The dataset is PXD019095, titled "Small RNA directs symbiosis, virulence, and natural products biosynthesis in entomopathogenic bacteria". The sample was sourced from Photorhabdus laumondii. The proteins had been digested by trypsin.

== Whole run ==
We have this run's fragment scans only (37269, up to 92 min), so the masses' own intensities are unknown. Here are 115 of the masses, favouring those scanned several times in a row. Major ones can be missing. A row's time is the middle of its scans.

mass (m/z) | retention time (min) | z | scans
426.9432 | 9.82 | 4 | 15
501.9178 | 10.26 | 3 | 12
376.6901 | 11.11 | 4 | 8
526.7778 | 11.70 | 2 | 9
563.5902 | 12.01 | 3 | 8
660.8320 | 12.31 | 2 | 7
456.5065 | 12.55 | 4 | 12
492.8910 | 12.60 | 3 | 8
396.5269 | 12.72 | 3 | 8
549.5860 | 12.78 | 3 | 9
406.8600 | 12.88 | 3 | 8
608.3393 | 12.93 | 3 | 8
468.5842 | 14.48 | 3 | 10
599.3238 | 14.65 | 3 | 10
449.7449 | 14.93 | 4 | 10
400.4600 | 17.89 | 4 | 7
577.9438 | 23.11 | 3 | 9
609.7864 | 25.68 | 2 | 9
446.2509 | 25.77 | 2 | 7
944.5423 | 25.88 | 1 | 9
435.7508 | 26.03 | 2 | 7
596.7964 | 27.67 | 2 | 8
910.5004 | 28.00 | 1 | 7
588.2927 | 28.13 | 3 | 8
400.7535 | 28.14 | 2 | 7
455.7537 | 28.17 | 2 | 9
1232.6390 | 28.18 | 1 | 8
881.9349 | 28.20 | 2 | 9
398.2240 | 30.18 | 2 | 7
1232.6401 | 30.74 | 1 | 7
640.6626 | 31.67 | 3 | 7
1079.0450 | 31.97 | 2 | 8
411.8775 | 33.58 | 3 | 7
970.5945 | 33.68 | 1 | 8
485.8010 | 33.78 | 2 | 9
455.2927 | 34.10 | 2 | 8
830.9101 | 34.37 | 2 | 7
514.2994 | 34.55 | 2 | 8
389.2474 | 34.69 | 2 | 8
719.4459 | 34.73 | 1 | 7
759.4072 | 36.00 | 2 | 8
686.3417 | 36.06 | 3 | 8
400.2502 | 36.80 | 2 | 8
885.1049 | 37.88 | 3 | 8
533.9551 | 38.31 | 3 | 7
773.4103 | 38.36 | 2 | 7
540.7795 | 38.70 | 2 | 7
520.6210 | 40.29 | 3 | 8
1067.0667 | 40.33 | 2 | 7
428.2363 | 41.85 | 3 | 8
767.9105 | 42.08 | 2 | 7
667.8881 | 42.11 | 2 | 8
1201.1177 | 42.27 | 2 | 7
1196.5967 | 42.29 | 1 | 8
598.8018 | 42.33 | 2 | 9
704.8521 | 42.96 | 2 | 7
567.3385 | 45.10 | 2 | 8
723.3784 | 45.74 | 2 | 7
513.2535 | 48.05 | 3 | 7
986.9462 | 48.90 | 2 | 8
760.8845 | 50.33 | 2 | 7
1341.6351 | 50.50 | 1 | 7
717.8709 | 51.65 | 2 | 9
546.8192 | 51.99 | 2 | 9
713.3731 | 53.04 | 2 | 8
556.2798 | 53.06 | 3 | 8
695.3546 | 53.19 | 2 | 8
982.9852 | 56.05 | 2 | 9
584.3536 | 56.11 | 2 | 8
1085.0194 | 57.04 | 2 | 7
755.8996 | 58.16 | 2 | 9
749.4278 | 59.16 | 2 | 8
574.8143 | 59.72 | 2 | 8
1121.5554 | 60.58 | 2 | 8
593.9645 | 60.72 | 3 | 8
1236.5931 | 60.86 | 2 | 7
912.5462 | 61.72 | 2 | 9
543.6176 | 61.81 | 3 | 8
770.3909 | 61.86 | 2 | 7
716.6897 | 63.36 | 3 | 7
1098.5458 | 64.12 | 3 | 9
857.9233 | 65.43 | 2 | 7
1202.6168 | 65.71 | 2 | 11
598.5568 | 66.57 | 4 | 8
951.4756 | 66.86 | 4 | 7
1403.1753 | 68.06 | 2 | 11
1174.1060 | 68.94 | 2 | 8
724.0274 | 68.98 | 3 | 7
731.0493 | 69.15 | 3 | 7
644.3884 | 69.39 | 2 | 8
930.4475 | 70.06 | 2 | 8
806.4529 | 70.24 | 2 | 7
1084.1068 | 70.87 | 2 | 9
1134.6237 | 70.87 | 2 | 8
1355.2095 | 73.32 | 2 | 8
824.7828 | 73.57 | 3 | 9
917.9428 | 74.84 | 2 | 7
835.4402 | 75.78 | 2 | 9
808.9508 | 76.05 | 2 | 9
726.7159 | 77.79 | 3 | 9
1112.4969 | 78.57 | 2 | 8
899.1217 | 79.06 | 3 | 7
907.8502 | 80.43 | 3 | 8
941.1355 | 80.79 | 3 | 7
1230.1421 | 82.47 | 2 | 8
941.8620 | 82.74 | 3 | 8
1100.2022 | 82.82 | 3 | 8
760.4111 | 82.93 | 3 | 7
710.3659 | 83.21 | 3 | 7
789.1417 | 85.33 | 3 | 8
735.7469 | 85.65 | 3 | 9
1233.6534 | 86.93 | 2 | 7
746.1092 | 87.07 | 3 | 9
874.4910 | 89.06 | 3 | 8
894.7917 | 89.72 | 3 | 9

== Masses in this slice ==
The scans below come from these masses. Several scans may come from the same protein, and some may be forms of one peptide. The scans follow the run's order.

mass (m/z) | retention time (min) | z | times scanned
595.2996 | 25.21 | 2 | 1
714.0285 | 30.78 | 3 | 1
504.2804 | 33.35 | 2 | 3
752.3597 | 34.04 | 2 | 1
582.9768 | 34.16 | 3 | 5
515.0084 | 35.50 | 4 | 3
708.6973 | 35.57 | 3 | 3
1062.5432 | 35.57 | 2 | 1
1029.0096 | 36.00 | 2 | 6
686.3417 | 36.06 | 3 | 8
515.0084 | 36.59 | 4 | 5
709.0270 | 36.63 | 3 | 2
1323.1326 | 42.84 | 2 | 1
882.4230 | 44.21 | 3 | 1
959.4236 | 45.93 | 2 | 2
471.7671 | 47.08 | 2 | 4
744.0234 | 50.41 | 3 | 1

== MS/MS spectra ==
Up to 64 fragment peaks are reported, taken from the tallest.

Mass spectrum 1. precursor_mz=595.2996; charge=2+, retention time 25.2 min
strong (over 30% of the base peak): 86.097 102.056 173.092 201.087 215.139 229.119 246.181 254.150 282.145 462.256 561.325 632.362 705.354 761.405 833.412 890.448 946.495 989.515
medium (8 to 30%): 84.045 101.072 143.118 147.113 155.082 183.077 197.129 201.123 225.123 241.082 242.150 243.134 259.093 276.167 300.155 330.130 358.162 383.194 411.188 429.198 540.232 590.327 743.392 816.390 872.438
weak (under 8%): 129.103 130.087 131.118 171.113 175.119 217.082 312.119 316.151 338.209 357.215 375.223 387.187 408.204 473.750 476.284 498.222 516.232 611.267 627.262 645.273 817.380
Marked peaks: 147.113 -> y1, 246.181 -> y2, 375.223 -> y3, 462.256 -> y4, 561.325 -> y5, 632.362 -> y6, 761.405 -> y7, 890.448 -> y8, 989.515 -> y9, 201.087 -> b2, 300.155 -> b3, 429.198 -> b4, 129.103 -> y1-H2O, 130.087 -> y1-NH3, 357.215 -> y3-H2O, 743.392 -> y7-H2O, 872.438 -> y8-H2O, 183.077 -> b2-H2O, 282.145 -> b3-H2O, 411.188 -> b4-H2O, 540.232 -> b5-H2O, 611.267 -> b6-H2O, 102.056 -> a1, 173.092 -> a2, 143.118 -> int AV-CO, 171.113 -> int AV, 201.123 -> int VE-CO, 217.082 -> int SE, 229.119 -> int VE, 241.082 -> int EE-H2O, 259.093 -> int EE, 312.119 -> int EEA-H2O, 316.151 -> int VSE, 330.130 -> int EEA, 358.162 -> int VEE, 387.187 -> int EAVS, 84.045 -> E-H2O immonium
Putative peptide: EAVEEAVSEVK [secure, 99%]
Source protein: Energy-dependent translational throttle protein EttA (ettA, A0A6L9JRA0)
Likely also present: EILQDNSITR (2+, m/z 594.82): 175.119 -> y1, 243.134 -> b2, 276.167 -> y2, 476.284 -> y4, 590.327 -> y5, 705.354 -> y6, 833.412 -> y7, 946.495 -> y8

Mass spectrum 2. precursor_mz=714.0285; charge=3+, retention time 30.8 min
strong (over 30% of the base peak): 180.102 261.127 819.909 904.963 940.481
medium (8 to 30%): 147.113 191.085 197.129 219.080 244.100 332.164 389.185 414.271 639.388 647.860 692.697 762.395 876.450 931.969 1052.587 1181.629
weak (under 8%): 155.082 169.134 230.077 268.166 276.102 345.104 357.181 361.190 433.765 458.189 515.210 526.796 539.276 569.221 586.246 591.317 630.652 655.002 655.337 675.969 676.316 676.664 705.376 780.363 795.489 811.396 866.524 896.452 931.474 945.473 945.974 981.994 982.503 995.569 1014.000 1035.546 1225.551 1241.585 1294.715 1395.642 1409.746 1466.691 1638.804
Marked peaks: 147.113 -> y1, 414.271 -> y4, 639.388 -> y6, 795.489 -> y7, 866.524 -> y8, 433.765 -> y8^2+, 995.569 -> y9, 1052.587 -> y10, 526.796 -> y10^2+, 1181.629 -> y11, 591.317 -> y11^2+, 1294.715 -> y12, 647.860 -> y12^2+, 1409.746 -> y13, 705.376 -> y13^2+, 762.395 -> y14^2+, 1638.804 -> y15, 819.909 -> y15^2+, 876.450 -> y16^2+, 904.963 -> y17^2+, 940.481 -> y18^2+, 1014.000 -> y19^2+, 261.127 -> b2, 332.164 -> b3, 389.185 -> b4, 811.396 -> y15-NH3^2+, 896.452 -> y17-NH3^2+, 931.474 -> y18-H2O^2+, 981.994 -> y19-CH4SO^2+, 197.129 -> b2-CH4SO, 268.166 -> b3-CH4SO, 361.190 -> a4, 692.697 -> p-CH4SO^3+, 155.082 -> int PG, 191.085 -> int M(ox)A-CO, 219.080 -> int M(ox)A, 230.077 -> int DN, 276.102 -> int M(ox)AG, 345.104 -> int DND, 357.181 -> int AGID, 458.189 -> int IDND, 982.503 -> y19-CH4SO^2+ M+1
Putative peptide: IM(ox)AGIDNDIEGEARPQPGIK [secure, 99%]
Source protein: Energy-dependent translational throttle protein EttA (ettA, A0A6L9JRA0)

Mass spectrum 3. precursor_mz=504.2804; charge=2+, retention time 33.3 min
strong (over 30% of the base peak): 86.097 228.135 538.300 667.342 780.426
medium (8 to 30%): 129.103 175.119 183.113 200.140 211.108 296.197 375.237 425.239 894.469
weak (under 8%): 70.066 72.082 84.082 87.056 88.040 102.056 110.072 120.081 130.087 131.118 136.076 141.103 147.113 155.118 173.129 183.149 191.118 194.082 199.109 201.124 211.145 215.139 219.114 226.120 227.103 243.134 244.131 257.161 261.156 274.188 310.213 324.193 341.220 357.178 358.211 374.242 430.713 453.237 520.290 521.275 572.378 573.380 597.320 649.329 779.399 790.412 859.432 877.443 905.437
Marked peaks: 175.119 -> y1, 274.188 -> y2, 375.237 -> y3, 538.300 -> y4, 667.342 -> y5, 780.426 -> y6, 894.469 -> y7, 228.135 -> b2, 341.220 -> b3, 257.161 -> y2-NH3, 358.211 -> y3-NH3, 520.290 -> y4-H2O, 521.275 -> y4-NH3, 649.329 -> y5-H2O, 877.443 -> y7-NH3, 211.108 -> b2-NH3, 324.193 -> b3-NH3, 453.237 -> b4-NH3, 200.140 -> a2, 173.129 -> int TV-CO, 183.113 -> int TV-H2O, 201.124 -> int TV, 215.139 -> int LE-CO, 243.134 -> int LE, 357.178 -> int NLE, 72.082 -> V immonium, 86.097 -> L/I immonium, 87.056 -> N immonium, 102.056 -> E immonium, 136.076 -> Y immonium
Putative peptide: LNLEYTVR [secure, 99%]
Source protein: Energy-dependent translational throttle protein EttA (ettA, A0A6L9JRA0)

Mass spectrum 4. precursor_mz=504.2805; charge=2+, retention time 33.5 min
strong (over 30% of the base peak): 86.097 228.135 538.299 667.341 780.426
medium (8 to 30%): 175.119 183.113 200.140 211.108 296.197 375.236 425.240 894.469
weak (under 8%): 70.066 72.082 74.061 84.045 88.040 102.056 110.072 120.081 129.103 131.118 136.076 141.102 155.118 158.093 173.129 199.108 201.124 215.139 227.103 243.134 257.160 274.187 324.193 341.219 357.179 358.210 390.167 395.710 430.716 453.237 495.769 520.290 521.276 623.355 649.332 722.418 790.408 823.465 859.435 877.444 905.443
Same precursor as scan 3 and at about the same time. Recurring here: scan 3's b3, y1, y2, y3, y4, y5, y6 and y7.
Marked peaks: 175.119 -> y1, 274.187 -> y2, 375.236 -> y3, 538.299 -> y4, 667.341 -> y5, 780.426 -> y6, 894.469 -> y7, 228.135 -> b2, 341.219 -> b3, 158.093 -> y1-NH3, 257.160 -> y2-NH3, 358.210 -> y3-NH3, 520.290 -> y4-H2O, 521.276 -> y4-NH3, 649.332 -> y5-H2O, 877.444 -> y7-NH3, 211.108 -> b2-NH3, 324.193 -> b3-NH3, 453.237 -> b4-NH3, 200.140 -> a2, 495.769 -> p-NH3^2+, 173.129 -> int TV-CO, 183.113 -> int TV-H2O, 201.124 -> int TV, 215.139 -> int LE-CO, 243.134 -> int LE, 357.179 -> int NLE, 72.082 -> V immonium, 74.061 -> T immonium, 84.045 -> E-H2O immonium, 86.097 -> L/I immonium, 102.056 -> E immonium, 136.076 -> Y immonium
Putative peptide: LNLEYTVR [secure, 99%]
Source protein: Energy-dependent translational throttle protein EttA (ettA, A0A6L9JRA0)

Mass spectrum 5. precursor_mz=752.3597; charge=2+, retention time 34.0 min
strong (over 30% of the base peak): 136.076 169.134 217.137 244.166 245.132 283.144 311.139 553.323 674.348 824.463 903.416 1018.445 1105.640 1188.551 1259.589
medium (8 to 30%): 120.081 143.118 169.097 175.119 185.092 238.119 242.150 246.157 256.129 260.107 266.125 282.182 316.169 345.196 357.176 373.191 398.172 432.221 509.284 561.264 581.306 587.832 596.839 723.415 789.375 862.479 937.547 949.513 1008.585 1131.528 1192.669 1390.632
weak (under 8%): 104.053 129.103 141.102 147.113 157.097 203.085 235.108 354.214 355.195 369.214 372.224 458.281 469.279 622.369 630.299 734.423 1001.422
Marked peaks: 175.119 -> y1, 246.157 -> y2, 432.221 -> y4, 561.264 -> y5, 674.348 -> y6, 789.375 -> y7, 903.416 -> y8, 1018.445 -> y9, 1131.528 -> y10, 1188.551 -> y11, 1259.589 -> y12, 630.299 -> y12^2+, 1390.632 -> y13, 245.132 -> b2, 316.169 -> b3, 373.191 -> b4, 1001.422 -> y9-NH3, 217.137 -> a2, 345.196 -> a4, 203.085 -> int MA, 242.150 -> int AGI, 260.107 -> int MAG, 357.176 -> int AGID, 104.053 -> M immonium
Putative peptide: IMAGIDNDIEGEAR [secure, 99%]
Source protein: Energy-dependent translational throttle protein EttA (ettA, A0A6L9JRA0)

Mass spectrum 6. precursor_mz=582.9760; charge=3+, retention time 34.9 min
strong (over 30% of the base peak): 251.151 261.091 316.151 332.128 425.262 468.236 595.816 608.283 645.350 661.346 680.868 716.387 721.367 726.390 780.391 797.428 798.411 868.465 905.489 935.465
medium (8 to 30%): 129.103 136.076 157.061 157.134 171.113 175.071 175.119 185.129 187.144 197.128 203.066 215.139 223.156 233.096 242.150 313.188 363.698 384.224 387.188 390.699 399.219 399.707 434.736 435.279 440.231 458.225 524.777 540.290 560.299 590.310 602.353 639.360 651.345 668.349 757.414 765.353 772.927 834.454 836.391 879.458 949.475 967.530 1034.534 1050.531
Marked peaks: 175.119 -> y1, 590.310 -> y6, 661.346 -> y7, 798.411 -> y8, 399.707 -> y8^2+, 935.465 -> y9, 468.236 -> y9^2+, 524.777 -> y10^2+, 560.299 -> y11^2+, 595.816 -> y12^2+, 645.350 -> y13^2+, 680.868 -> y14^2+, 716.387 -> y15^2+, 772.927 -> y16^2+, 203.066 -> b2, 316.151 -> b3, 387.188 -> b4, 458.225 -> b5, 175.071 -> a2, 242.150 -> int AAV, 313.188 -> int AAVA
Putative peptide: SDLAAVAAIHHAGVAMGR [secure, 99%]
Source protein: DNA-binding transcriptional regulator DsdC (dsdC, A0A6L9JJ87)
Likely also present: HLIASEEVAASVDHIR (3+, m/z 582.98): 251.151 -> b2, 425.262 -> y3, 435.279 -> b4, 540.290 -> y4, 639.360 -> y5, 651.345 -> b6, 726.390 -> y6, 780.391 -> b7, 797.428 -> y7, 868.465 -> y8, 879.458 -> b8, 967.530 -> y9

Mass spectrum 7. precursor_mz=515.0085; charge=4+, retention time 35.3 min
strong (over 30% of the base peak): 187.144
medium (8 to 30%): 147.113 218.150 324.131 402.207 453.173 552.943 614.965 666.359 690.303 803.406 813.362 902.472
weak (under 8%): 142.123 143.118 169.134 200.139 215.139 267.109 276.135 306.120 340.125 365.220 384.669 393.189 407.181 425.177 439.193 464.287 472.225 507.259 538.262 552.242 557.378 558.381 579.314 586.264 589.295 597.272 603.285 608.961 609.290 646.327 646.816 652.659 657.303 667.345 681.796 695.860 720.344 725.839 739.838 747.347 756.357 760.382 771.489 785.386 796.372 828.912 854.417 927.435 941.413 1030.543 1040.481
Marked peaks: 147.113 -> y1, 218.150 -> y2, 365.220 -> y3, 464.287 -> y4, 579.314 -> y5, 803.406 -> y7, 402.207 -> y7^2+, 902.472 -> y8, 646.327 -> y11^2+, 695.860 -> y12^2+, 760.382 -> y13^2+, 507.259 -> y13^3+, 828.912 -> y14^2+, 552.943 -> y14^3+, 614.965 -> y16^3+, 652.659 -> y17^3+, 215.139 -> b2, 538.262 -> b5, 200.139 -> y2-H2O, 187.144 -> a2, 267.109 -> int EH, 276.135 -> int FQ, 306.120 -> int GEH-H2O, 324.131 -> int GEH, 340.125 -> int HSD, 439.193 -> int VHSD, 453.173 -> int GEHE
Putative peptide: TIGEHEVNFQVHSDVFAK [secure, 99%]
Source protein: Large ribosomal subunit protein bL9 (rplI, Q7MYU9)

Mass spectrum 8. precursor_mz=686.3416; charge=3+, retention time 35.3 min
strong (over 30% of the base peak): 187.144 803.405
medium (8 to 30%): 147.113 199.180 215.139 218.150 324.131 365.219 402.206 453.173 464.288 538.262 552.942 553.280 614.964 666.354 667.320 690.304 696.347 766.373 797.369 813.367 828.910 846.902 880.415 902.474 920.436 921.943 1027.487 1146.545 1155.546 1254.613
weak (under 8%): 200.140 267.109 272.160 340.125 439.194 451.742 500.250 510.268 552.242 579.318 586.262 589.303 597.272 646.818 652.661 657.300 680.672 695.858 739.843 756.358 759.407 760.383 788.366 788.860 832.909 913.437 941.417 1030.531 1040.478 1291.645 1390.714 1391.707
Same neutral mass as scan 7, in a different charge state and at about the same time. The peaks in common include that scan's y7, y7^2+, y8, y12^2+, y13^2+, y14^2+, y16^3+ and y17^3+.
Marked peaks: 147.113 -> y1, 218.150 -> y2, 365.219 -> y3, 464.288 -> y4, 579.318 -> y5, 803.405 -> y7, 402.206 -> y7^2+, 902.474 -> y8, 451.742 -> y8^2+, 1030.531 -> y9, 589.303 -> y10^2+, 1291.645 -> y11, 1390.714 -> y12, 695.858 -> y12^2+, 760.383 -> y13^2+, 828.910 -> y14^2+, 921.943 -> y16^2+, 614.964 -> y16^3+, 652.661 -> y17^3+, 215.139 -> b2, 272.160 -> b3, 538.262 -> b5, 766.373 -> b7, 880.415 -> b8, 1027.487 -> b9, 1155.546 -> b10, 1254.613 -> b11, 797.369 -> b14^2+, 846.902 -> b15^2+, 920.436 -> b16^2+, 200.140 -> y2-H2O, 913.437 -> y16-NH3^2+, 788.366 -> b14-H2O^2+, 788.860 -> b14-NH3^2+, 187.144 -> a2, 510.268 -> a5, 680.672 -> p-NH3^3+, 267.109 -> int EH, 324.131 -> int GEH, 340.125 -> int HSD, 439.194 -> int VHSD, 453.173 -> int GEHE, 1391.707 -> y12 M+1
Putative peptide: TIGEHEVNFQVHSDVFAK [secure, 99%]
Source protein: Large ribosomal subunit protein bL9 (rplI, Q7MYU9)

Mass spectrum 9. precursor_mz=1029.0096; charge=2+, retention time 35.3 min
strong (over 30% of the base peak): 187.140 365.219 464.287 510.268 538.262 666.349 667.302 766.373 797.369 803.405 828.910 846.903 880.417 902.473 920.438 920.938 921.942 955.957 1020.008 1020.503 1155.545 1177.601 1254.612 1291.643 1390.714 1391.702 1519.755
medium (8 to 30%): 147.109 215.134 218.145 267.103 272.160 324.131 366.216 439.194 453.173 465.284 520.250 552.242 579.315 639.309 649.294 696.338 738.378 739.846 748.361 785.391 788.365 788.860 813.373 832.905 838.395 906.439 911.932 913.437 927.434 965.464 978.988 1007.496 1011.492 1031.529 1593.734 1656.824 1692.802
Same neutral mass as scan 7, in a different charge state and at about the same time. The peaks in common include scan 7's b5, y3, y4, y5, y7, y8 and y14^2+.
Marked peaks: 365.219 -> y3, 464.287 -> y4, 579.315 -> y5, 666.349 -> y6, 803.405 -> y7, 902.473 -> y8, 1177.601 -> y10, 1291.643 -> y11, 1390.714 -> y12, 1519.755 -> y13, 1656.824 -> y14, 828.910 -> y14^2+, 921.942 -> y16^2+, 272.160 -> b3, 538.262 -> b5, 667.302 -> b6, 766.373 -> b7, 880.417 -> b8, 1155.545 -> b10, 1254.612 -> b11, 696.338 -> b12^2+, 1593.734 -> b14, 797.369 -> b14^2+, 1692.802 -> b15, 846.903 -> b15^2+, 920.438 -> b16^2+, 955.957 -> b17^2+, 785.391 -> y7-H2O, 913.437 -> y16-NH3^2+, 520.250 -> b5-H2O, 649.294 -> b6-H2O, 748.361 -> b7-H2O, 788.365 -> b14-H2O^2+, 788.860 -> b14-NH3^2+, 838.395 -> b15-NH3^2+, 911.932 -> b16-NH3^2+, 510.268 -> a5, 639.309 -> a6, 738.378 -> a7, 1020.008 -> p-H2O^2+, 1020.503 -> p-NH3^2+, 324.131 -> int GEH, 439.194 -> int VHSD, 453.173 -> int GEHE, 366.216 -> y3 M+1, 465.284 -> y4 M+1, 920.938 -> b16^2+ M+1, 1391.702 -> y12 M+1
Putative peptide: TIGEHEVNFQVHSDVFAK [secure, 99%]
Source protein: Large ribosomal subunit protein bL9 (rplI, Q7MYU9)

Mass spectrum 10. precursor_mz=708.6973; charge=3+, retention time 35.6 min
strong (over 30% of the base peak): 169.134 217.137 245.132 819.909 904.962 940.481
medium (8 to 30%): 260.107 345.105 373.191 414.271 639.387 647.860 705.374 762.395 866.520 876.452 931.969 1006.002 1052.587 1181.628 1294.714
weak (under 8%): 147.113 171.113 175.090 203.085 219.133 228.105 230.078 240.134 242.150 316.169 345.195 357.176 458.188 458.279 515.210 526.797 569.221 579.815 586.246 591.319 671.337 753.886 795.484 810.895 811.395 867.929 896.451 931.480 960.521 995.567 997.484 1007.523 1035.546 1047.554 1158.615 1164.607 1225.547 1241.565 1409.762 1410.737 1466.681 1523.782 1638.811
Relative to scan 2, the neutral mass is about 15.99 Da lighter. The peaks in common include that scan's y12^2+, y13^2+, y14^2+, y15, y15^2+, y16^2+, y17^2+ and y18^2+. Shifted by that mass, divided by the ion's charge: that scan's b2 to 245.132, b3 to 316.169, b4 to 373.191, y19^2+ to 1006.002.
Marked peaks: 147.113 -> y1, 414.271 -> y4, 639.387 -> y6, 795.484 -> y7, 866.520 -> y8, 995.567 -> y9, 1052.587 -> y10, 526.797 -> y10^2+, 1181.628 -> y11, 591.319 -> y11^2+, 1294.714 -> y12, 647.860 -> y12^2+, 705.374 -> y13^2+, 1523.782 -> y14, 762.395 -> y14^2+, 1638.811 -> y15, 819.909 -> y15^2+, 876.452 -> y16^2+, 904.962 -> y17^2+, 940.481 -> y18^2+, 1006.002 -> y19^2+, 245.132 -> b2, 316.169 -> b3, 373.191 -> b4, 1164.607 -> y11-NH3, 753.886 -> y14-NH3^2+, 811.395 -> y15-NH3^2+, 896.451 -> y17-NH3^2+, 931.480 -> y18-H2O^2+, 931.969 -> y18-NH3^2+, 997.484 -> y19-NH3^2+, 217.137 -> a2, 345.195 -> a4, 171.113 -> int GI, 175.090 -> int MA-CO, 203.085 -> int MA, 230.078 -> int DN, 242.150 -> int AGI, 260.107 -> int MAG, 345.105 -> int DND, 357.176 -> int AGID, 458.188 -> int IDND
Putative peptide: IMAGIDNDIEGEARPQPGIK [secure, 99%]
Source protein: Energy-dependent translational throttle protein EttA (ettA, A0A6L9JRA0)

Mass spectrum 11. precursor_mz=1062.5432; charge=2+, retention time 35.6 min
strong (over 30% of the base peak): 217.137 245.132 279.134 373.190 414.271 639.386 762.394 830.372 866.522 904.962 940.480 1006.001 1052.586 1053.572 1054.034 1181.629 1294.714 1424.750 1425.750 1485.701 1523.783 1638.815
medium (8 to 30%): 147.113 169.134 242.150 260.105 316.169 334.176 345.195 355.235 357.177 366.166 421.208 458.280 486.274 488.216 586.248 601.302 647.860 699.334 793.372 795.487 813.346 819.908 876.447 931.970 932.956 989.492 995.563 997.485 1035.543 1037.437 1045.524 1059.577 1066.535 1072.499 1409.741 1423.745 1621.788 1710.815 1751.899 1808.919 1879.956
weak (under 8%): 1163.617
The same neutral mass as scan 10, at another charge and at about the same time. Recurring here: that scan's y14, y14^2+, y15, y15^2+, y16^2+, y17^2+, y18^2+ and y19^2+.
Marked peaks: 147.113 -> y1, 414.271 -> y4, 639.386 -> y6, 795.487 -> y7, 866.522 -> y8, 995.563 -> y9, 1052.586 -> y10, 1181.629 -> y11, 1294.714 -> y12, 647.860 -> y12^2+, 1409.741 -> y13, 1523.783 -> y14, 762.394 -> y14^2+, 1638.815 -> y15, 819.908 -> y15^2+, 1751.899 -> y16, 876.447 -> y16^2+, 1808.919 -> y17, 904.962 -> y17^2+, 1879.956 -> y18, 940.480 -> y18^2+, 1006.001 -> y19^2+, 245.132 -> b2, 316.169 -> b3, 373.190 -> b4, 486.274 -> b5, 601.302 -> b6, 830.372 -> b8, 1072.499 -> b10, 1485.701 -> b14, 1710.815 -> b16, 932.956 -> b18^2+, 989.492 -> b19^2+, 1163.617 -> y11-H2O, 1621.788 -> y15-NH3, 931.970 -> y18-NH3^2+, 997.485 -> y19-NH3^2+, 813.346 -> b8-NH3, 217.137 -> a2, 345.195 -> a4, 458.280 -> a5, 1054.034 -> p-NH3^2+, 242.150 -> int AGI, 260.105 -> int MAG, 357.177 -> int AGID, 1053.572 -> y10 M+1
Putative peptide: IMAGIDNDIEGEARPQPGIK [secure, 99%]
Source protein: Energy-dependent translational throttle protein EttA (ettA, A0A6L9JRA0)

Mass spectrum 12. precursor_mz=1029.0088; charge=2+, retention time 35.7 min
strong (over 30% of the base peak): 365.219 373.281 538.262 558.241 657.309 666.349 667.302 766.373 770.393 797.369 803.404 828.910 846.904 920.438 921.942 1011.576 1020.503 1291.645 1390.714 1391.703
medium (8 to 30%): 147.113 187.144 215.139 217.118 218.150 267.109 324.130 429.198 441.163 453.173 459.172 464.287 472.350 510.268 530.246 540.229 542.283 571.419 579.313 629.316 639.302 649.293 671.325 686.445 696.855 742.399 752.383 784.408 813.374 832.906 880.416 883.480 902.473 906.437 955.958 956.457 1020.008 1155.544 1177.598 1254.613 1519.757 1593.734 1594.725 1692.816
Same neutral mass as scan 8, at another charge and at about the same time. Recurring here: scan 8's y4, y5, y7, y8, y11, y12, y14^2+ and y16^2+.
Marked peaks: 147.113 -> y1, 218.150 -> y2, 365.219 -> y3, 464.287 -> y4, 579.313 -> y5, 666.349 -> y6, 803.404 -> y7, 902.473 -> y8, 1177.598 -> y10, 1291.645 -> y11, 1390.714 -> y12, 1519.757 -> y13, 828.910 -> y14^2+, 921.942 -> y16^2+, 215.139 -> b2, 538.262 -> b5, 667.302 -> b6, 766.373 -> b7, 880.416 -> b8, 1155.544 -> b10, 1254.613 -> b11, 1593.734 -> b14, 797.369 -> b14^2+, 846.904 -> b15^2+, 920.438 -> b16^2+, 955.958 -> b17^2+, 649.293 -> b6-H2O, 187.144 -> a2, 510.268 -> a5, 639.302 -> a6, 1020.008 -> p-H2O^2+, 1020.503 -> p-NH3^2+, 267.109 -> int EH, 324.130 -> int GEH, 453.173 -> int GEHE, 956.457 -> b17^2+ M+1, 1391.703 -> y12 M+1, 1594.725 -> b14 M+1
Putative peptide: TIGEHEVNFQVHSDVFAK [secure, 99%]
Source protein: Large ribosomal subunit protein bL9 (rplI, Q7MYU9)

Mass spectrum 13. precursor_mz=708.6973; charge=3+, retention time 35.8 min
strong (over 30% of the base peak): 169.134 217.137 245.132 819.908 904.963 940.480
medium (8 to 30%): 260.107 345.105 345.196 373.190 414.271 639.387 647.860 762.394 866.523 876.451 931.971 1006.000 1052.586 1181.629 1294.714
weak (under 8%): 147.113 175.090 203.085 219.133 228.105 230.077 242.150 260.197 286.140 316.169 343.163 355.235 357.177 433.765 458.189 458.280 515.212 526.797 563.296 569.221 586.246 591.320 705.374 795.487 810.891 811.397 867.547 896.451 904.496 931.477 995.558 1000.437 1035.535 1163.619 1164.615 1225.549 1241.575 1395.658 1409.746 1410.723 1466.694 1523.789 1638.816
The same precursor as scan 10 and at about the same time. The peaks in common include scan 10's y14, y14^2+, y15, y15^2+, y16^2+, y17^2+, y18^2+ and y19^2+.
Marked peaks: 147.113 -> y1, 260.197 -> y2, 414.271 -> y4, 639.387 -> y6, 795.487 -> y7, 866.523 -> y8, 433.765 -> y8^2+, 995.558 -> y9, 1052.586 -> y10, 526.797 -> y10^2+, 1181.629 -> y11, 591.320 -> y11^2+, 1294.714 -> y12, 647.860 -> y12^2+, 1409.746 -> y13, 705.374 -> y13^2+, 1523.789 -> y14, 762.394 -> y14^2+, 1638.816 -> y15, 819.908 -> y15^2+, 876.451 -> y16^2+, 904.963 -> y17^2+, 940.480 -> y18^2+, 1006.000 -> y19^2+, 245.132 -> b2, 316.169 -> b3, 373.190 -> b4, 1163.619 -> y11-H2O, 811.397 -> y15-NH3^2+, 896.451 -> y17-NH3^2+, 931.477 -> y18-H2O^2+, 931.971 -> y18-NH3^2+, 217.137 -> a2, 345.196 -> a4, 175.090 -> int MA-CO, 203.085 -> int MA, 230.077 -> int DN, 242.150 -> int AGI, 260.107 -> int MAG, 286.140 -> int GID, 343.163 -> int IDN, 345.105 -> int DND, 357.177 -> int AGID, 458.189 -> int IDND, 1164.615 -> y11-H2O M+1
Putative peptide: IMAGIDNDIEGEARPQPGIK [secure, 99%]
Source protein: Energy-dependent translational throttle protein EttA (ettA, A0A6L9JRA0)

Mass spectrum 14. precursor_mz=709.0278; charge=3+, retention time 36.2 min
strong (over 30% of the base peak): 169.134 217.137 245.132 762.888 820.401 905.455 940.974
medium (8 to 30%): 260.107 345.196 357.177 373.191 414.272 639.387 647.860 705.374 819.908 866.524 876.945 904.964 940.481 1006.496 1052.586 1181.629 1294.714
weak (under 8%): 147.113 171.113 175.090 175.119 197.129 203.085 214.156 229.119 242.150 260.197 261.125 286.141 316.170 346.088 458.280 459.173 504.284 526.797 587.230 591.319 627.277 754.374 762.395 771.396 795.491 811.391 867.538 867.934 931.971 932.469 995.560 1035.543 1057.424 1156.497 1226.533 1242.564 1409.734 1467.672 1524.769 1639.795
Compared with scan 11, this peptide measures about 0.99 Da heavier. Shared peaks include that scan's y7, y8, y9, y10, y11, y12, y12^2+ and y13. Moved by the same mass, divided by the ion's charge: that scan's y14 to 1524.769, y14^2+ to 762.888, y15 to 1639.795, y15^2+ to 820.401, y16^2+ to 876.945.
Marked peaks: 147.113 -> y1, 260.197 -> y2, 414.272 -> y4, 639.387 -> y6, 795.491 -> y7, 866.524 -> y8, 995.560 -> y9, 1052.586 -> y10, 526.797 -> y10^2+, 1181.629 -> y11, 591.319 -> y11^2+, 1294.714 -> y12, 647.860 -> y12^2+, 1409.734 -> y13, 705.374 -> y13^2+, 1524.769 -> y14, 762.888 -> y14^2+, 1639.795 -> y15, 820.401 -> y15^2+, 876.945 -> y16^2+, 905.455 -> y17^2+, 940.974 -> y18^2+, 1006.496 -> y19^2+, 245.132 -> b2, 316.170 -> b3, 373.191 -> b4, 754.374 -> y14-NH3^2+, 811.391 -> y15-H2O^2+, 867.934 -> y16-H2O^2+, 931.971 -> y18-H2O^2+, 217.137 -> a2, 345.196 -> a4, 171.113 -> int GI, 175.090 -> int MA-CO, 203.085 -> int MA, 229.119 -> int ID, 242.150 -> int AGI, 260.107 -> int MAG, 286.141 -> int GID, 346.088 -> int DN(deam)D, 357.177 -> int AGID, 459.173 -> int IDN(deam)D, 867.538 -> y8 M+1, 932.469 -> y18-H2O^2+ M+1
Putative peptide: IMAGIDN(deam)DIEGEARPQPGIK [secure, 99%]
Source protein: Energy-dependent translational throttle protein EttA (ettA, A0A6L9JRA0)

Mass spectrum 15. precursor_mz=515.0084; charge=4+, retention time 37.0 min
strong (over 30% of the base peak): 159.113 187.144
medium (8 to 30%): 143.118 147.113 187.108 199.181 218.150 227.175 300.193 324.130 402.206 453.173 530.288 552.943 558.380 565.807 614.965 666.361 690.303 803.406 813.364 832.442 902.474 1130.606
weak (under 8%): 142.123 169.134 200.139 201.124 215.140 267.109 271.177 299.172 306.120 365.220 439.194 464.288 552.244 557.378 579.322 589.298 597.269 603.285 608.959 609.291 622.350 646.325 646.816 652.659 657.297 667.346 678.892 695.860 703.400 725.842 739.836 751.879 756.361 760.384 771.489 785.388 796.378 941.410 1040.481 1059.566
The same neutral mass as scan 9, at another charge, but 2 min later. Recurring here: that scan's y3, y4, y7 and y8.
Marked peaks: 147.113 -> y1, 218.150 -> y2, 365.220 -> y3, 464.288 -> y4, 803.406 -> y7, 402.206 -> y7^2+, 902.474 -> y8, 646.325 -> y11^2+, 695.860 -> y12^2+, 760.384 -> y13^2+, 552.943 -> y14^3+, 614.965 -> y16^3+, 652.659 -> y17^3+, 215.140 -> b2, 200.139 -> y2-H2O, 201.124 -> y2-NH3, 785.388 -> y7-H2O, 187.144 -> a2, 267.109 -> int EH, 306.120 -> int GEH-H2O, 324.130 -> int GEH, 439.194 -> int VHSD, 453.173 -> int GEHE
Putative peptide: TIGEHEVNFQVHSDVFAK [secure, 99%]
Source protein: Large ribosomal subunit protein bL9 (rplI, Q7MYU9)
Likely also present: SVLIAGGIEAEKLDK (3+, m/z 514.96): 187.108 -> b2, 300.193 -> b3, 703.400 -> y6, 832.442 -> y7, 1059.566 -> y10, 1130.606 -> y11

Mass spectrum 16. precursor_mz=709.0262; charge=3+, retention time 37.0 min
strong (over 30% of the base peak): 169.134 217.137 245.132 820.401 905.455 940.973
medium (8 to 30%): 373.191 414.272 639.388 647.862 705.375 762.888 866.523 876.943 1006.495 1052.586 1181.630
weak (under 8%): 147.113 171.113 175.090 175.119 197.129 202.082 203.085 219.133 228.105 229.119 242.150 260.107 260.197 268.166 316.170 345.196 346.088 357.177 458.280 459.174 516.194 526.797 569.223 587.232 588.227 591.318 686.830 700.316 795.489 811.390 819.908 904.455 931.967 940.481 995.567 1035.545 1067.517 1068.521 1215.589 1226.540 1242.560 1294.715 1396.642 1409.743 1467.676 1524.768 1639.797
Same precursor as scan 14. The peaks in common include scan 14's y14, y14^2+, y15, y15^2+, y16^2+, y17^2+, y18^2+ and y19^2+.
Marked peaks: 147.113 -> y1, 260.197 -> y2, 414.272 -> y4, 639.388 -> y6, 795.489 -> y7, 866.523 -> y8, 995.567 -> y9, 1052.586 -> y10, 526.797 -> y10^2+, 1181.630 -> y11, 591.318 -> y11^2+, 1294.715 -> y12, 647.862 -> y12^2+, 1409.743 -> y13, 705.375 -> y13^2+, 1524.768 -> y14, 762.888 -> y14^2+, 1639.797 -> y15, 820.401 -> y15^2+, 876.943 -> y16^2+, 905.455 -> y17^2+, 940.973 -> y18^2+, 1006.495 -> y19^2+, 245.132 -> b2, 316.170 -> b3, 373.191 -> b4, 811.390 -> y15-H2O^2+, 931.967 -> y18-H2O^2+, 217.137 -> a2, 345.196 -> a4, 171.113 -> int GI, 175.090 -> int MA-CO, 203.085 -> int MA, 229.119 -> int ID, 242.150 -> int AGI, 260.107 -> int MAG, 268.166 -> int PGI, 346.088 -> int DN(deam)D, 357.177 -> int AGID, 459.174 -> int IDN(deam)D
Putative peptide: IMAGIDN(deam)DIEGEARPQPGIK [secure, 99%]
Source protein: Energy-dependent translational throttle protein EttA (ettA, A0A6L9JRA0)

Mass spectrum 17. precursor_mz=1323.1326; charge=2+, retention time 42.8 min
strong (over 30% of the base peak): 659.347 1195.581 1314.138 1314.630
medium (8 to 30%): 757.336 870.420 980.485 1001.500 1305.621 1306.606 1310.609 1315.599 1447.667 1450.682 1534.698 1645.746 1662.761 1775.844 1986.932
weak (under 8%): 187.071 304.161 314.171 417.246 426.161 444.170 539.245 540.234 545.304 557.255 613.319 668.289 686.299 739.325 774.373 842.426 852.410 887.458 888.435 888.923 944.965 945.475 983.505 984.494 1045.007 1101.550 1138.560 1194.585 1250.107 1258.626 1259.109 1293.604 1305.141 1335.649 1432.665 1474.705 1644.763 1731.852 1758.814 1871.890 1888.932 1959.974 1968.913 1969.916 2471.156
Marked peaks: 304.161 -> y2, 417.246 -> y3, 545.304 -> y4, 659.347 -> y5, 774.373 -> y6, 887.458 -> y7, 1001.500 -> y8, 1138.560 -> y9, 1195.581 -> y10, 1310.609 -> y11, 1447.667 -> y12, 1534.698 -> y13, 1662.761 -> y14, 1775.844 -> y15, 1888.932 -> y16, 944.965 -> y16^2+, 1959.974 -> y17, 980.485 -> y17^2+, 1045.007 -> y18^2+, 1101.550 -> y19^2+, 1194.585 -> y21^2+, 444.170 -> b4, 557.255 -> b5, 686.299 -> b6, 757.336 -> b7, 870.420 -> b8, 983.505 -> b9, 1335.649 -> b12, 1450.682 -> b13, 1644.763 -> b15, 1758.814 -> b16, 1871.890 -> b17, 1986.932 -> b18, 2471.156 -> b22, 1645.746 -> y14-NH3, 1250.107 -> y22-NH3^2+, 426.161 -> b4-H2O, 539.245 -> b5-H2O, 540.234 -> b5-NH3, 668.289 -> b6-H2O, 739.325 -> b7-H2O, 852.410 -> b8-H2O, 1432.665 -> b13-H2O, 1968.913 -> b18-H2O, 842.426 -> a8, 1314.138 -> p-H2O^2+, 1314.630 -> p-NH3^2+, 187.071 -> int GE, 314.171 -> int LEA, 945.475 -> y16^2+ M+1, 984.494 -> b9 M+1, 1969.916 -> b18-H2O M+1
Putative peptide: EQGELEAIIQSHDGHNLDNQLER [secure, 99%]
Source protein: Energy-dependent translational throttle protein EttA (ettA, A0A6L9JRA0)

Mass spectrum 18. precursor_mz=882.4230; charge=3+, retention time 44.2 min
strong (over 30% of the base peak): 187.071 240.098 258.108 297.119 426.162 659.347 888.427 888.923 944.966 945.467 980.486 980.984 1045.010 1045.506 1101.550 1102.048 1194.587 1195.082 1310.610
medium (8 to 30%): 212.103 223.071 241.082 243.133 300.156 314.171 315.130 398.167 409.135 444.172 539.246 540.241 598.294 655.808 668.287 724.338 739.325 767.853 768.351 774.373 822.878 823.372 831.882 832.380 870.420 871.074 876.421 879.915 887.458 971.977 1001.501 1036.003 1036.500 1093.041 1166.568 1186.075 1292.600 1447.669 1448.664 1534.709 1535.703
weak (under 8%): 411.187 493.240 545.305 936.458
Same neutral mass as scan 17, in a different charge state. Recurring here: scan 17's y11, y12, y13, y16^2+, y17^2+, y18^2+, y19^2+ and y21^2+.
Marked peaks: 545.305 -> y4, 659.347 -> y5, 774.373 -> y6, 887.458 -> y7, 1001.501 -> y8, 598.294 -> y10^2+, 1310.610 -> y11, 655.808 -> y11^2+, 1447.669 -> y12, 724.338 -> y12^2+, 1534.709 -> y13, 767.853 -> y13^2+, 831.882 -> y14^2+, 888.427 -> y15^2+, 944.966 -> y16^2+, 980.486 -> y17^2+, 1045.010 -> y18^2+, 1101.550 -> y19^2+, 1194.587 -> y21^2+, 258.108 -> b2, 315.130 -> b3, 444.172 -> b4, 870.420 -> b8, 822.878 -> b15^2+, 1292.600 -> y11-H2O, 823.372 -> y14-NH3^2+, 971.977 -> y17-NH3^2+, 1036.003 -> y18-H2O^2+, 1036.500 -> y18-NH3^2+, 1093.041 -> y19-NH3^2+, 1186.075 -> y21-NH3^2+, 240.098 -> b2-H2O, 241.082 -> b2-NH3, 297.119 -> b3-H2O, 426.162 -> b4-H2O, 539.246 -> b5-H2O, 668.287 -> b6-H2O, 739.325 -> b7-H2O, 876.421 -> p-H2O^3+, 187.071 -> int GE, 243.133 -> int EL, 300.156 -> int GEL, 314.171 -> int LEA, 540.241 -> b5-H2O M+1, 768.351 -> y13^2+ M+1, 832.380 -> y14^2+ M+1, 888.923 -> y15^2+ M+1, 945.467 -> y16^2+ M+1, 980.984 -> y17^2+ M+1, 1045.506 -> y18^2+ M+1, 1102.048 -> y19^2+ M+1, 1195.082 -> y21^2+ M+1, 1448.664 -> y12 M+1, 1535.703 -> y13 M+1
Putative peptide: EQGELEAIIQSHDGHNLDNQLER [secure, 99%]
Source protein: Energy-dependent translational throttle protein EttA (ettA, A0A6L9JRA0)

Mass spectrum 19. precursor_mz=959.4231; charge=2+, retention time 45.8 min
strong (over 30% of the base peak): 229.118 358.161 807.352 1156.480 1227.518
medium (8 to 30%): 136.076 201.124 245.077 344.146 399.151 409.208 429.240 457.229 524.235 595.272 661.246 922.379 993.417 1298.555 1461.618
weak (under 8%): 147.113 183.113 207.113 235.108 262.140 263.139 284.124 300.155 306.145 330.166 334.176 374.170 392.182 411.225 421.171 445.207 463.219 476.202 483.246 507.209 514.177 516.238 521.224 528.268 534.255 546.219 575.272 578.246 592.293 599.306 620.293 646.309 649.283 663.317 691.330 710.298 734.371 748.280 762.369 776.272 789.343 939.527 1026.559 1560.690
Marked peaks: 147.113 -> y1, 262.140 -> y2, 409.208 -> y3, 524.235 -> y4, 595.272 -> y5, 710.298 -> y6, 807.352 -> y7, 922.379 -> y8, 993.417 -> y9, 1156.480 -> y10, 1227.518 -> y11, 1298.555 -> y12, 1461.618 -> y13, 1560.690 -> y14, 229.118 -> b2, 358.161 -> b3, 457.229 -> b4, 620.293 -> b5, 691.330 -> b6, 762.369 -> b7, 392.182 -> y3-NH3, 507.209 -> y4-NH3, 578.246 -> y5-NH3, 789.343 -> y7-H2O, 201.124 -> a2, 330.166 -> a3, 429.240 -> a4, 592.293 -> a5, 734.371 -> a7, 207.113 -> int YA-CO, 235.108 -> int YA, 245.077 -> int DE, 263.139 -> int VY, 284.124 -> int ADP, 306.145 -> int YAA, 334.176 -> int VYA, 344.146 -> int DEV, 399.151 -> int ADPD, 421.171 -> int AYAD, 463.219 -> int EVYA, 546.219 -> int PDADF, 661.246 -> int PDADFD, 136.076 -> Y immonium
Putative peptide: LDEVYAAYADPDADFDK [secure, 99%]
Source protein: Energy-dependent translational throttle protein EttA (ettA, A0A6L9JRA0)

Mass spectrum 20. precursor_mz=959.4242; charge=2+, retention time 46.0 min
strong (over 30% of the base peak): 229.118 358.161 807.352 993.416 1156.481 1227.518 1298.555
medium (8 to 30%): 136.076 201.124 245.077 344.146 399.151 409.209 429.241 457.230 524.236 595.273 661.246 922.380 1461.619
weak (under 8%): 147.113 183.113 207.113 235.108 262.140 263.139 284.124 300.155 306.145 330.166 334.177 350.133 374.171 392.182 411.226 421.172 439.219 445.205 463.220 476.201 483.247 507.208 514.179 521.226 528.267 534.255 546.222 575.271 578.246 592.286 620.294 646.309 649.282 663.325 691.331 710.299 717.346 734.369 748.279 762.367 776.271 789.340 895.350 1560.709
Same precursor as scan 19 and at about the same time. Shared peaks include scan 19's y6, y7, y8, y9, y10, y11, y12 and y13.
Marked peaks: 147.113 -> y1, 262.140 -> y2, 409.209 -> y3, 524.236 -> y4, 595.273 -> y5, 710.299 -> y6, 807.352 -> y7, 922.380 -> y8, 993.416 -> y9, 1156.481 -> y10, 1227.518 -> y11, 1298.555 -> y12, 1461.619 -> y13, 229.118 -> b2, 358.161 -> b3, 457.230 -> b4, 620.294 -> b5, 691.331 -> b6, 762.367 -> b7, 392.182 -> y3-NH3, 507.208 -> y4-NH3, 578.246 -> y5-NH3, 789.340 -> y7-H2O, 439.219 -> b4-H2O, 201.124 -> a2, 330.166 -> a3, 429.241 -> a4, 734.369 -> a7, 207.113 -> int YA-CO, 235.108 -> int YA, 245.077 -> int DE, 263.139 -> int VY, 284.124 -> int ADP, 306.145 -> int YAA, 334.177 -> int VYA, 344.146 -> int DEV, 350.133 -> int YAD, 399.151 -> int ADPD, 421.172 -> int AYAD, 463.220 -> int EVYA, 546.222 -> int PDADF, 661.246 -> int PDADFD, 136.076 -> Y immonium
Putative peptide: LDEVYAAYADPDADFDK [secure, 99%]
Source protein: Energy-dependent translational throttle protein EttA (ettA, A0A6L9JRA0)

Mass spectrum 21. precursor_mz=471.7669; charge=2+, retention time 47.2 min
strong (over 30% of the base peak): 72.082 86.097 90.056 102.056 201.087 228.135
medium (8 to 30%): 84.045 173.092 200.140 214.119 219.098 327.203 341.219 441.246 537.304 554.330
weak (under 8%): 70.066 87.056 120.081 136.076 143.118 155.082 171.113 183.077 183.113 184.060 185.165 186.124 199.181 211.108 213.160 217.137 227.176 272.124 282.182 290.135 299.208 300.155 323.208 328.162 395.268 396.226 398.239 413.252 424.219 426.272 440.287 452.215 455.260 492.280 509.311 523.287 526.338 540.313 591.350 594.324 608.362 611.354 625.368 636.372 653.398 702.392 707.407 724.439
Marked peaks: 90.056 -> y1, 219.098 -> y2, 290.135 -> y3, 228.135 -> b2, 327.203 -> b3, 441.246 -> b4, 554.330 -> b5, 653.398 -> b6, 724.439 -> b7, 201.087 -> y2-H2O, 272.124 -> y3-H2O, 211.108 -> b2-NH3, 424.219 -> b4-NH3, 537.304 -> b5-NH3, 636.372 -> b6-NH3, 707.407 -> b7-NH3, 200.140 -> a2, 299.208 -> a3, 413.252 -> a4, 526.338 -> a5, 143.118 -> int VA-CO, 171.113 -> int VA, 185.165 -> int IV-CO, 186.124 -> int NV-CO, 213.160 -> int IV, 214.119 -> int NV, 300.155 -> int VAE, 328.162 -> int NVN, 398.239 -> int NIVA, 426.272 -> int VNIV, 72.082 -> V immonium, 84.045 -> E-H2O immonium, 86.097 -> L/I immonium, 87.056 -> N immonium, 102.056 -> E immonium
Putative peptide: LNVNIVAEA [secure, 99%]
Source protein: Large ribosomal subunit protein bL9 (rplI, Q7MYU9)

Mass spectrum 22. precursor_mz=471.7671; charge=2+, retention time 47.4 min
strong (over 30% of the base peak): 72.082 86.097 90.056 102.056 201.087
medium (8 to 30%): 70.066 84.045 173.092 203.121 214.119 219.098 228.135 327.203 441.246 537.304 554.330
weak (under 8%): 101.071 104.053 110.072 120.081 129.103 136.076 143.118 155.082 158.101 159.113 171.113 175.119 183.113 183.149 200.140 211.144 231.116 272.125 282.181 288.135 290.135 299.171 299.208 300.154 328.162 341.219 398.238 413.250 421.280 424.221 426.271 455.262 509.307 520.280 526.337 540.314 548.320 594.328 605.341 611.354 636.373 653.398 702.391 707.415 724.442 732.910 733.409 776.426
The same precursor as scan 21 and at about the same time. Shared peaks include scan 21's b3, b4, b5, b6, b7, y1, y2 and y3.
Marked peaks: 90.056 -> y1, 219.098 -> y2, 290.135 -> y3, 228.135 -> b2, 327.203 -> b3, 441.246 -> b4, 554.330 -> b5, 653.398 -> b6, 724.442 -> b7, 201.087 -> y2-H2O, 272.125 -> y3-H2O, 424.221 -> b4-NH3, 537.304 -> b5-NH3, 636.373 -> b6-NH3, 707.415 -> b7-NH3, 200.140 -> a2, 299.208 -> a3, 413.250 -> a4, 526.337 -> a5, 143.118 -> int VA-CO, 171.113 -> int VA, 214.119 -> int NV, 300.154 -> int VAE, 328.162 -> int NVN, 398.238 -> int NIVA, 426.271 -> int VNIV, 72.082 -> V immonium, 84.045 -> E-H2O immonium, 86.097 -> L/I immonium, 102.056 -> E immonium
Putative peptide: LNVNIVAEA [secure, 99%]
Source protein: Large ribosomal subunit protein bL9 (rplI, Q7MYU9)

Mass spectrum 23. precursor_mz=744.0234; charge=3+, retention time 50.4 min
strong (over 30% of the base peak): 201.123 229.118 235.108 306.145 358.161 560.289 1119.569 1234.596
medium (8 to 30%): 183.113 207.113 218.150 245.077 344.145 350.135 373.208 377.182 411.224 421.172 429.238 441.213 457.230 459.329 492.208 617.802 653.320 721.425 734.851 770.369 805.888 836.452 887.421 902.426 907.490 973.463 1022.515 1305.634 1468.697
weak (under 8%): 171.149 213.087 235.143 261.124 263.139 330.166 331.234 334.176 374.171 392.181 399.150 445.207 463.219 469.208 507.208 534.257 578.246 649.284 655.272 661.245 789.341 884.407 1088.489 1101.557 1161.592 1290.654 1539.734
Relative to scan 20, the neutral mass is about 312.21 Da heavier. Recurring here: that scan's b2, b3 and b4. Shifted by that mass: scan 20's y1 to 459.329 (y4 here), y3 to 721.425 (y6 here), y4 to 836.452 (y7 here), y5 to 907.490 (y8 here), y6 to 1022.515 (y9 here).
Marked peaks: 218.150 -> y2, 331.234 -> y3, 459.329 -> y4, 721.425 -> y6, 836.452 -> y7, 907.490 -> y8, 1022.515 -> y9, 1119.569 -> y10, 560.289 -> y10^2+, 1234.596 -> y11, 617.802 -> y11^2+, 1305.634 -> y12, 653.320 -> y12^2+, 1468.697 -> y13, 734.851 -> y13^2+, 1539.734 -> y14, 770.369 -> y14^2+, 805.888 -> y15^2+, 887.421 -> y16^2+, 229.118 -> b2, 358.161 -> b3, 457.230 -> b4, 1101.557 -> y10-H2O, 201.123 -> a2, 330.166 -> a3, 429.238 -> a4, 207.113 -> int YA-CO, 213.087 -> int DP, 235.108 -> int YA, 235.143 -> int VY-CO, 245.077 -> int DE, 263.139 -> int VY, 306.145 -> int YAA, 334.176 -> int VYA, 344.145 -> int DEV, 350.135 -> int YAD, 374.171 -> int EVY-H2O, 377.182 -> int AAYA, 392.181 -> int EVY, 399.150 -> int ADPD, 421.172 -> int AYAD, 463.219 -> int EVYA, 469.208 -> int YAAY, 507.208 -> int DEVY, 661.245 -> int PDADFD
Putative peptide: LDEVYAAYADPDADFDKLAK [secure, 99%]
Source protein: Energy-dependent translational throttle protein EttA (ettA, A0A6L9JRA0)

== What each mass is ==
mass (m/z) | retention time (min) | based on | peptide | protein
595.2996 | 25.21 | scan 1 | EAVEEAVSEVK | ettA
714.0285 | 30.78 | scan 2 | IM(ox)AGIDNDIEGEARPQPGIK | ettA
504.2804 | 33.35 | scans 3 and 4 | LNLEYTVR | ettA
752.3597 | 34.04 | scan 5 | IMAGIDNDIEGEAR | ettA
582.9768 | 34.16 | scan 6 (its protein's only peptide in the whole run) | SDLAAVAAIHHAGVAMGR | dsdC (rests on one peptide)
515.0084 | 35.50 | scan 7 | TIGEHEVNFQVHSDVFAK | rplI
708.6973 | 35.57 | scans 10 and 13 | IMAGIDNDIEGEARPQPGIK | ettA
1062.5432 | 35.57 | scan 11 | IMAGIDNDIEGEARPQPGIK | ettA
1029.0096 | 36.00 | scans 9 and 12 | TIGEHEVNFQVHSDVFAK | rplI
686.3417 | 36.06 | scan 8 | TIGEHEVNFQVHSDVFAK | rplI
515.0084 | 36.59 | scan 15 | TIGEHEVNFQVHSDVFAK | rplI
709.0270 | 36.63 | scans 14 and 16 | IMAGIDN(deam)DIEGEARPQPGIK | ettA
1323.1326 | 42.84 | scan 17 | EQGELEAIIQSHDGHNLDNQLER | ettA
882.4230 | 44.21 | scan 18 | EQGELEAIIQSHDGHNLDNQLER | ettA
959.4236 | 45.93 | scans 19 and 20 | LDEVYAAYADPDADFDK | ettA
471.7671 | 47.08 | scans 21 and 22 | LNVNIVAEA | rplI
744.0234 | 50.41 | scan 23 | LDEVYAAYADPDADFDKLAK | ettA

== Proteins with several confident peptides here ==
- Scans 1, 2, 3, 4, 5, 10, 11, 13, 14, 16, 17, 18, 19, 20 and 23: 7 peptides of Energy-dependent translational throttle protein EttA (ettA, A0A6L9JRA0). These scans cover residues 51-70, 80-98 and 104-146 of its 555 residues.
- Scans 7, 8, 9, 12, 15, 21 and 22: 2 peptides of Large ribosomal subunit protein bL9 (rplI, Q7MYU9). These scans cover residues 124-150 of its 150 residues.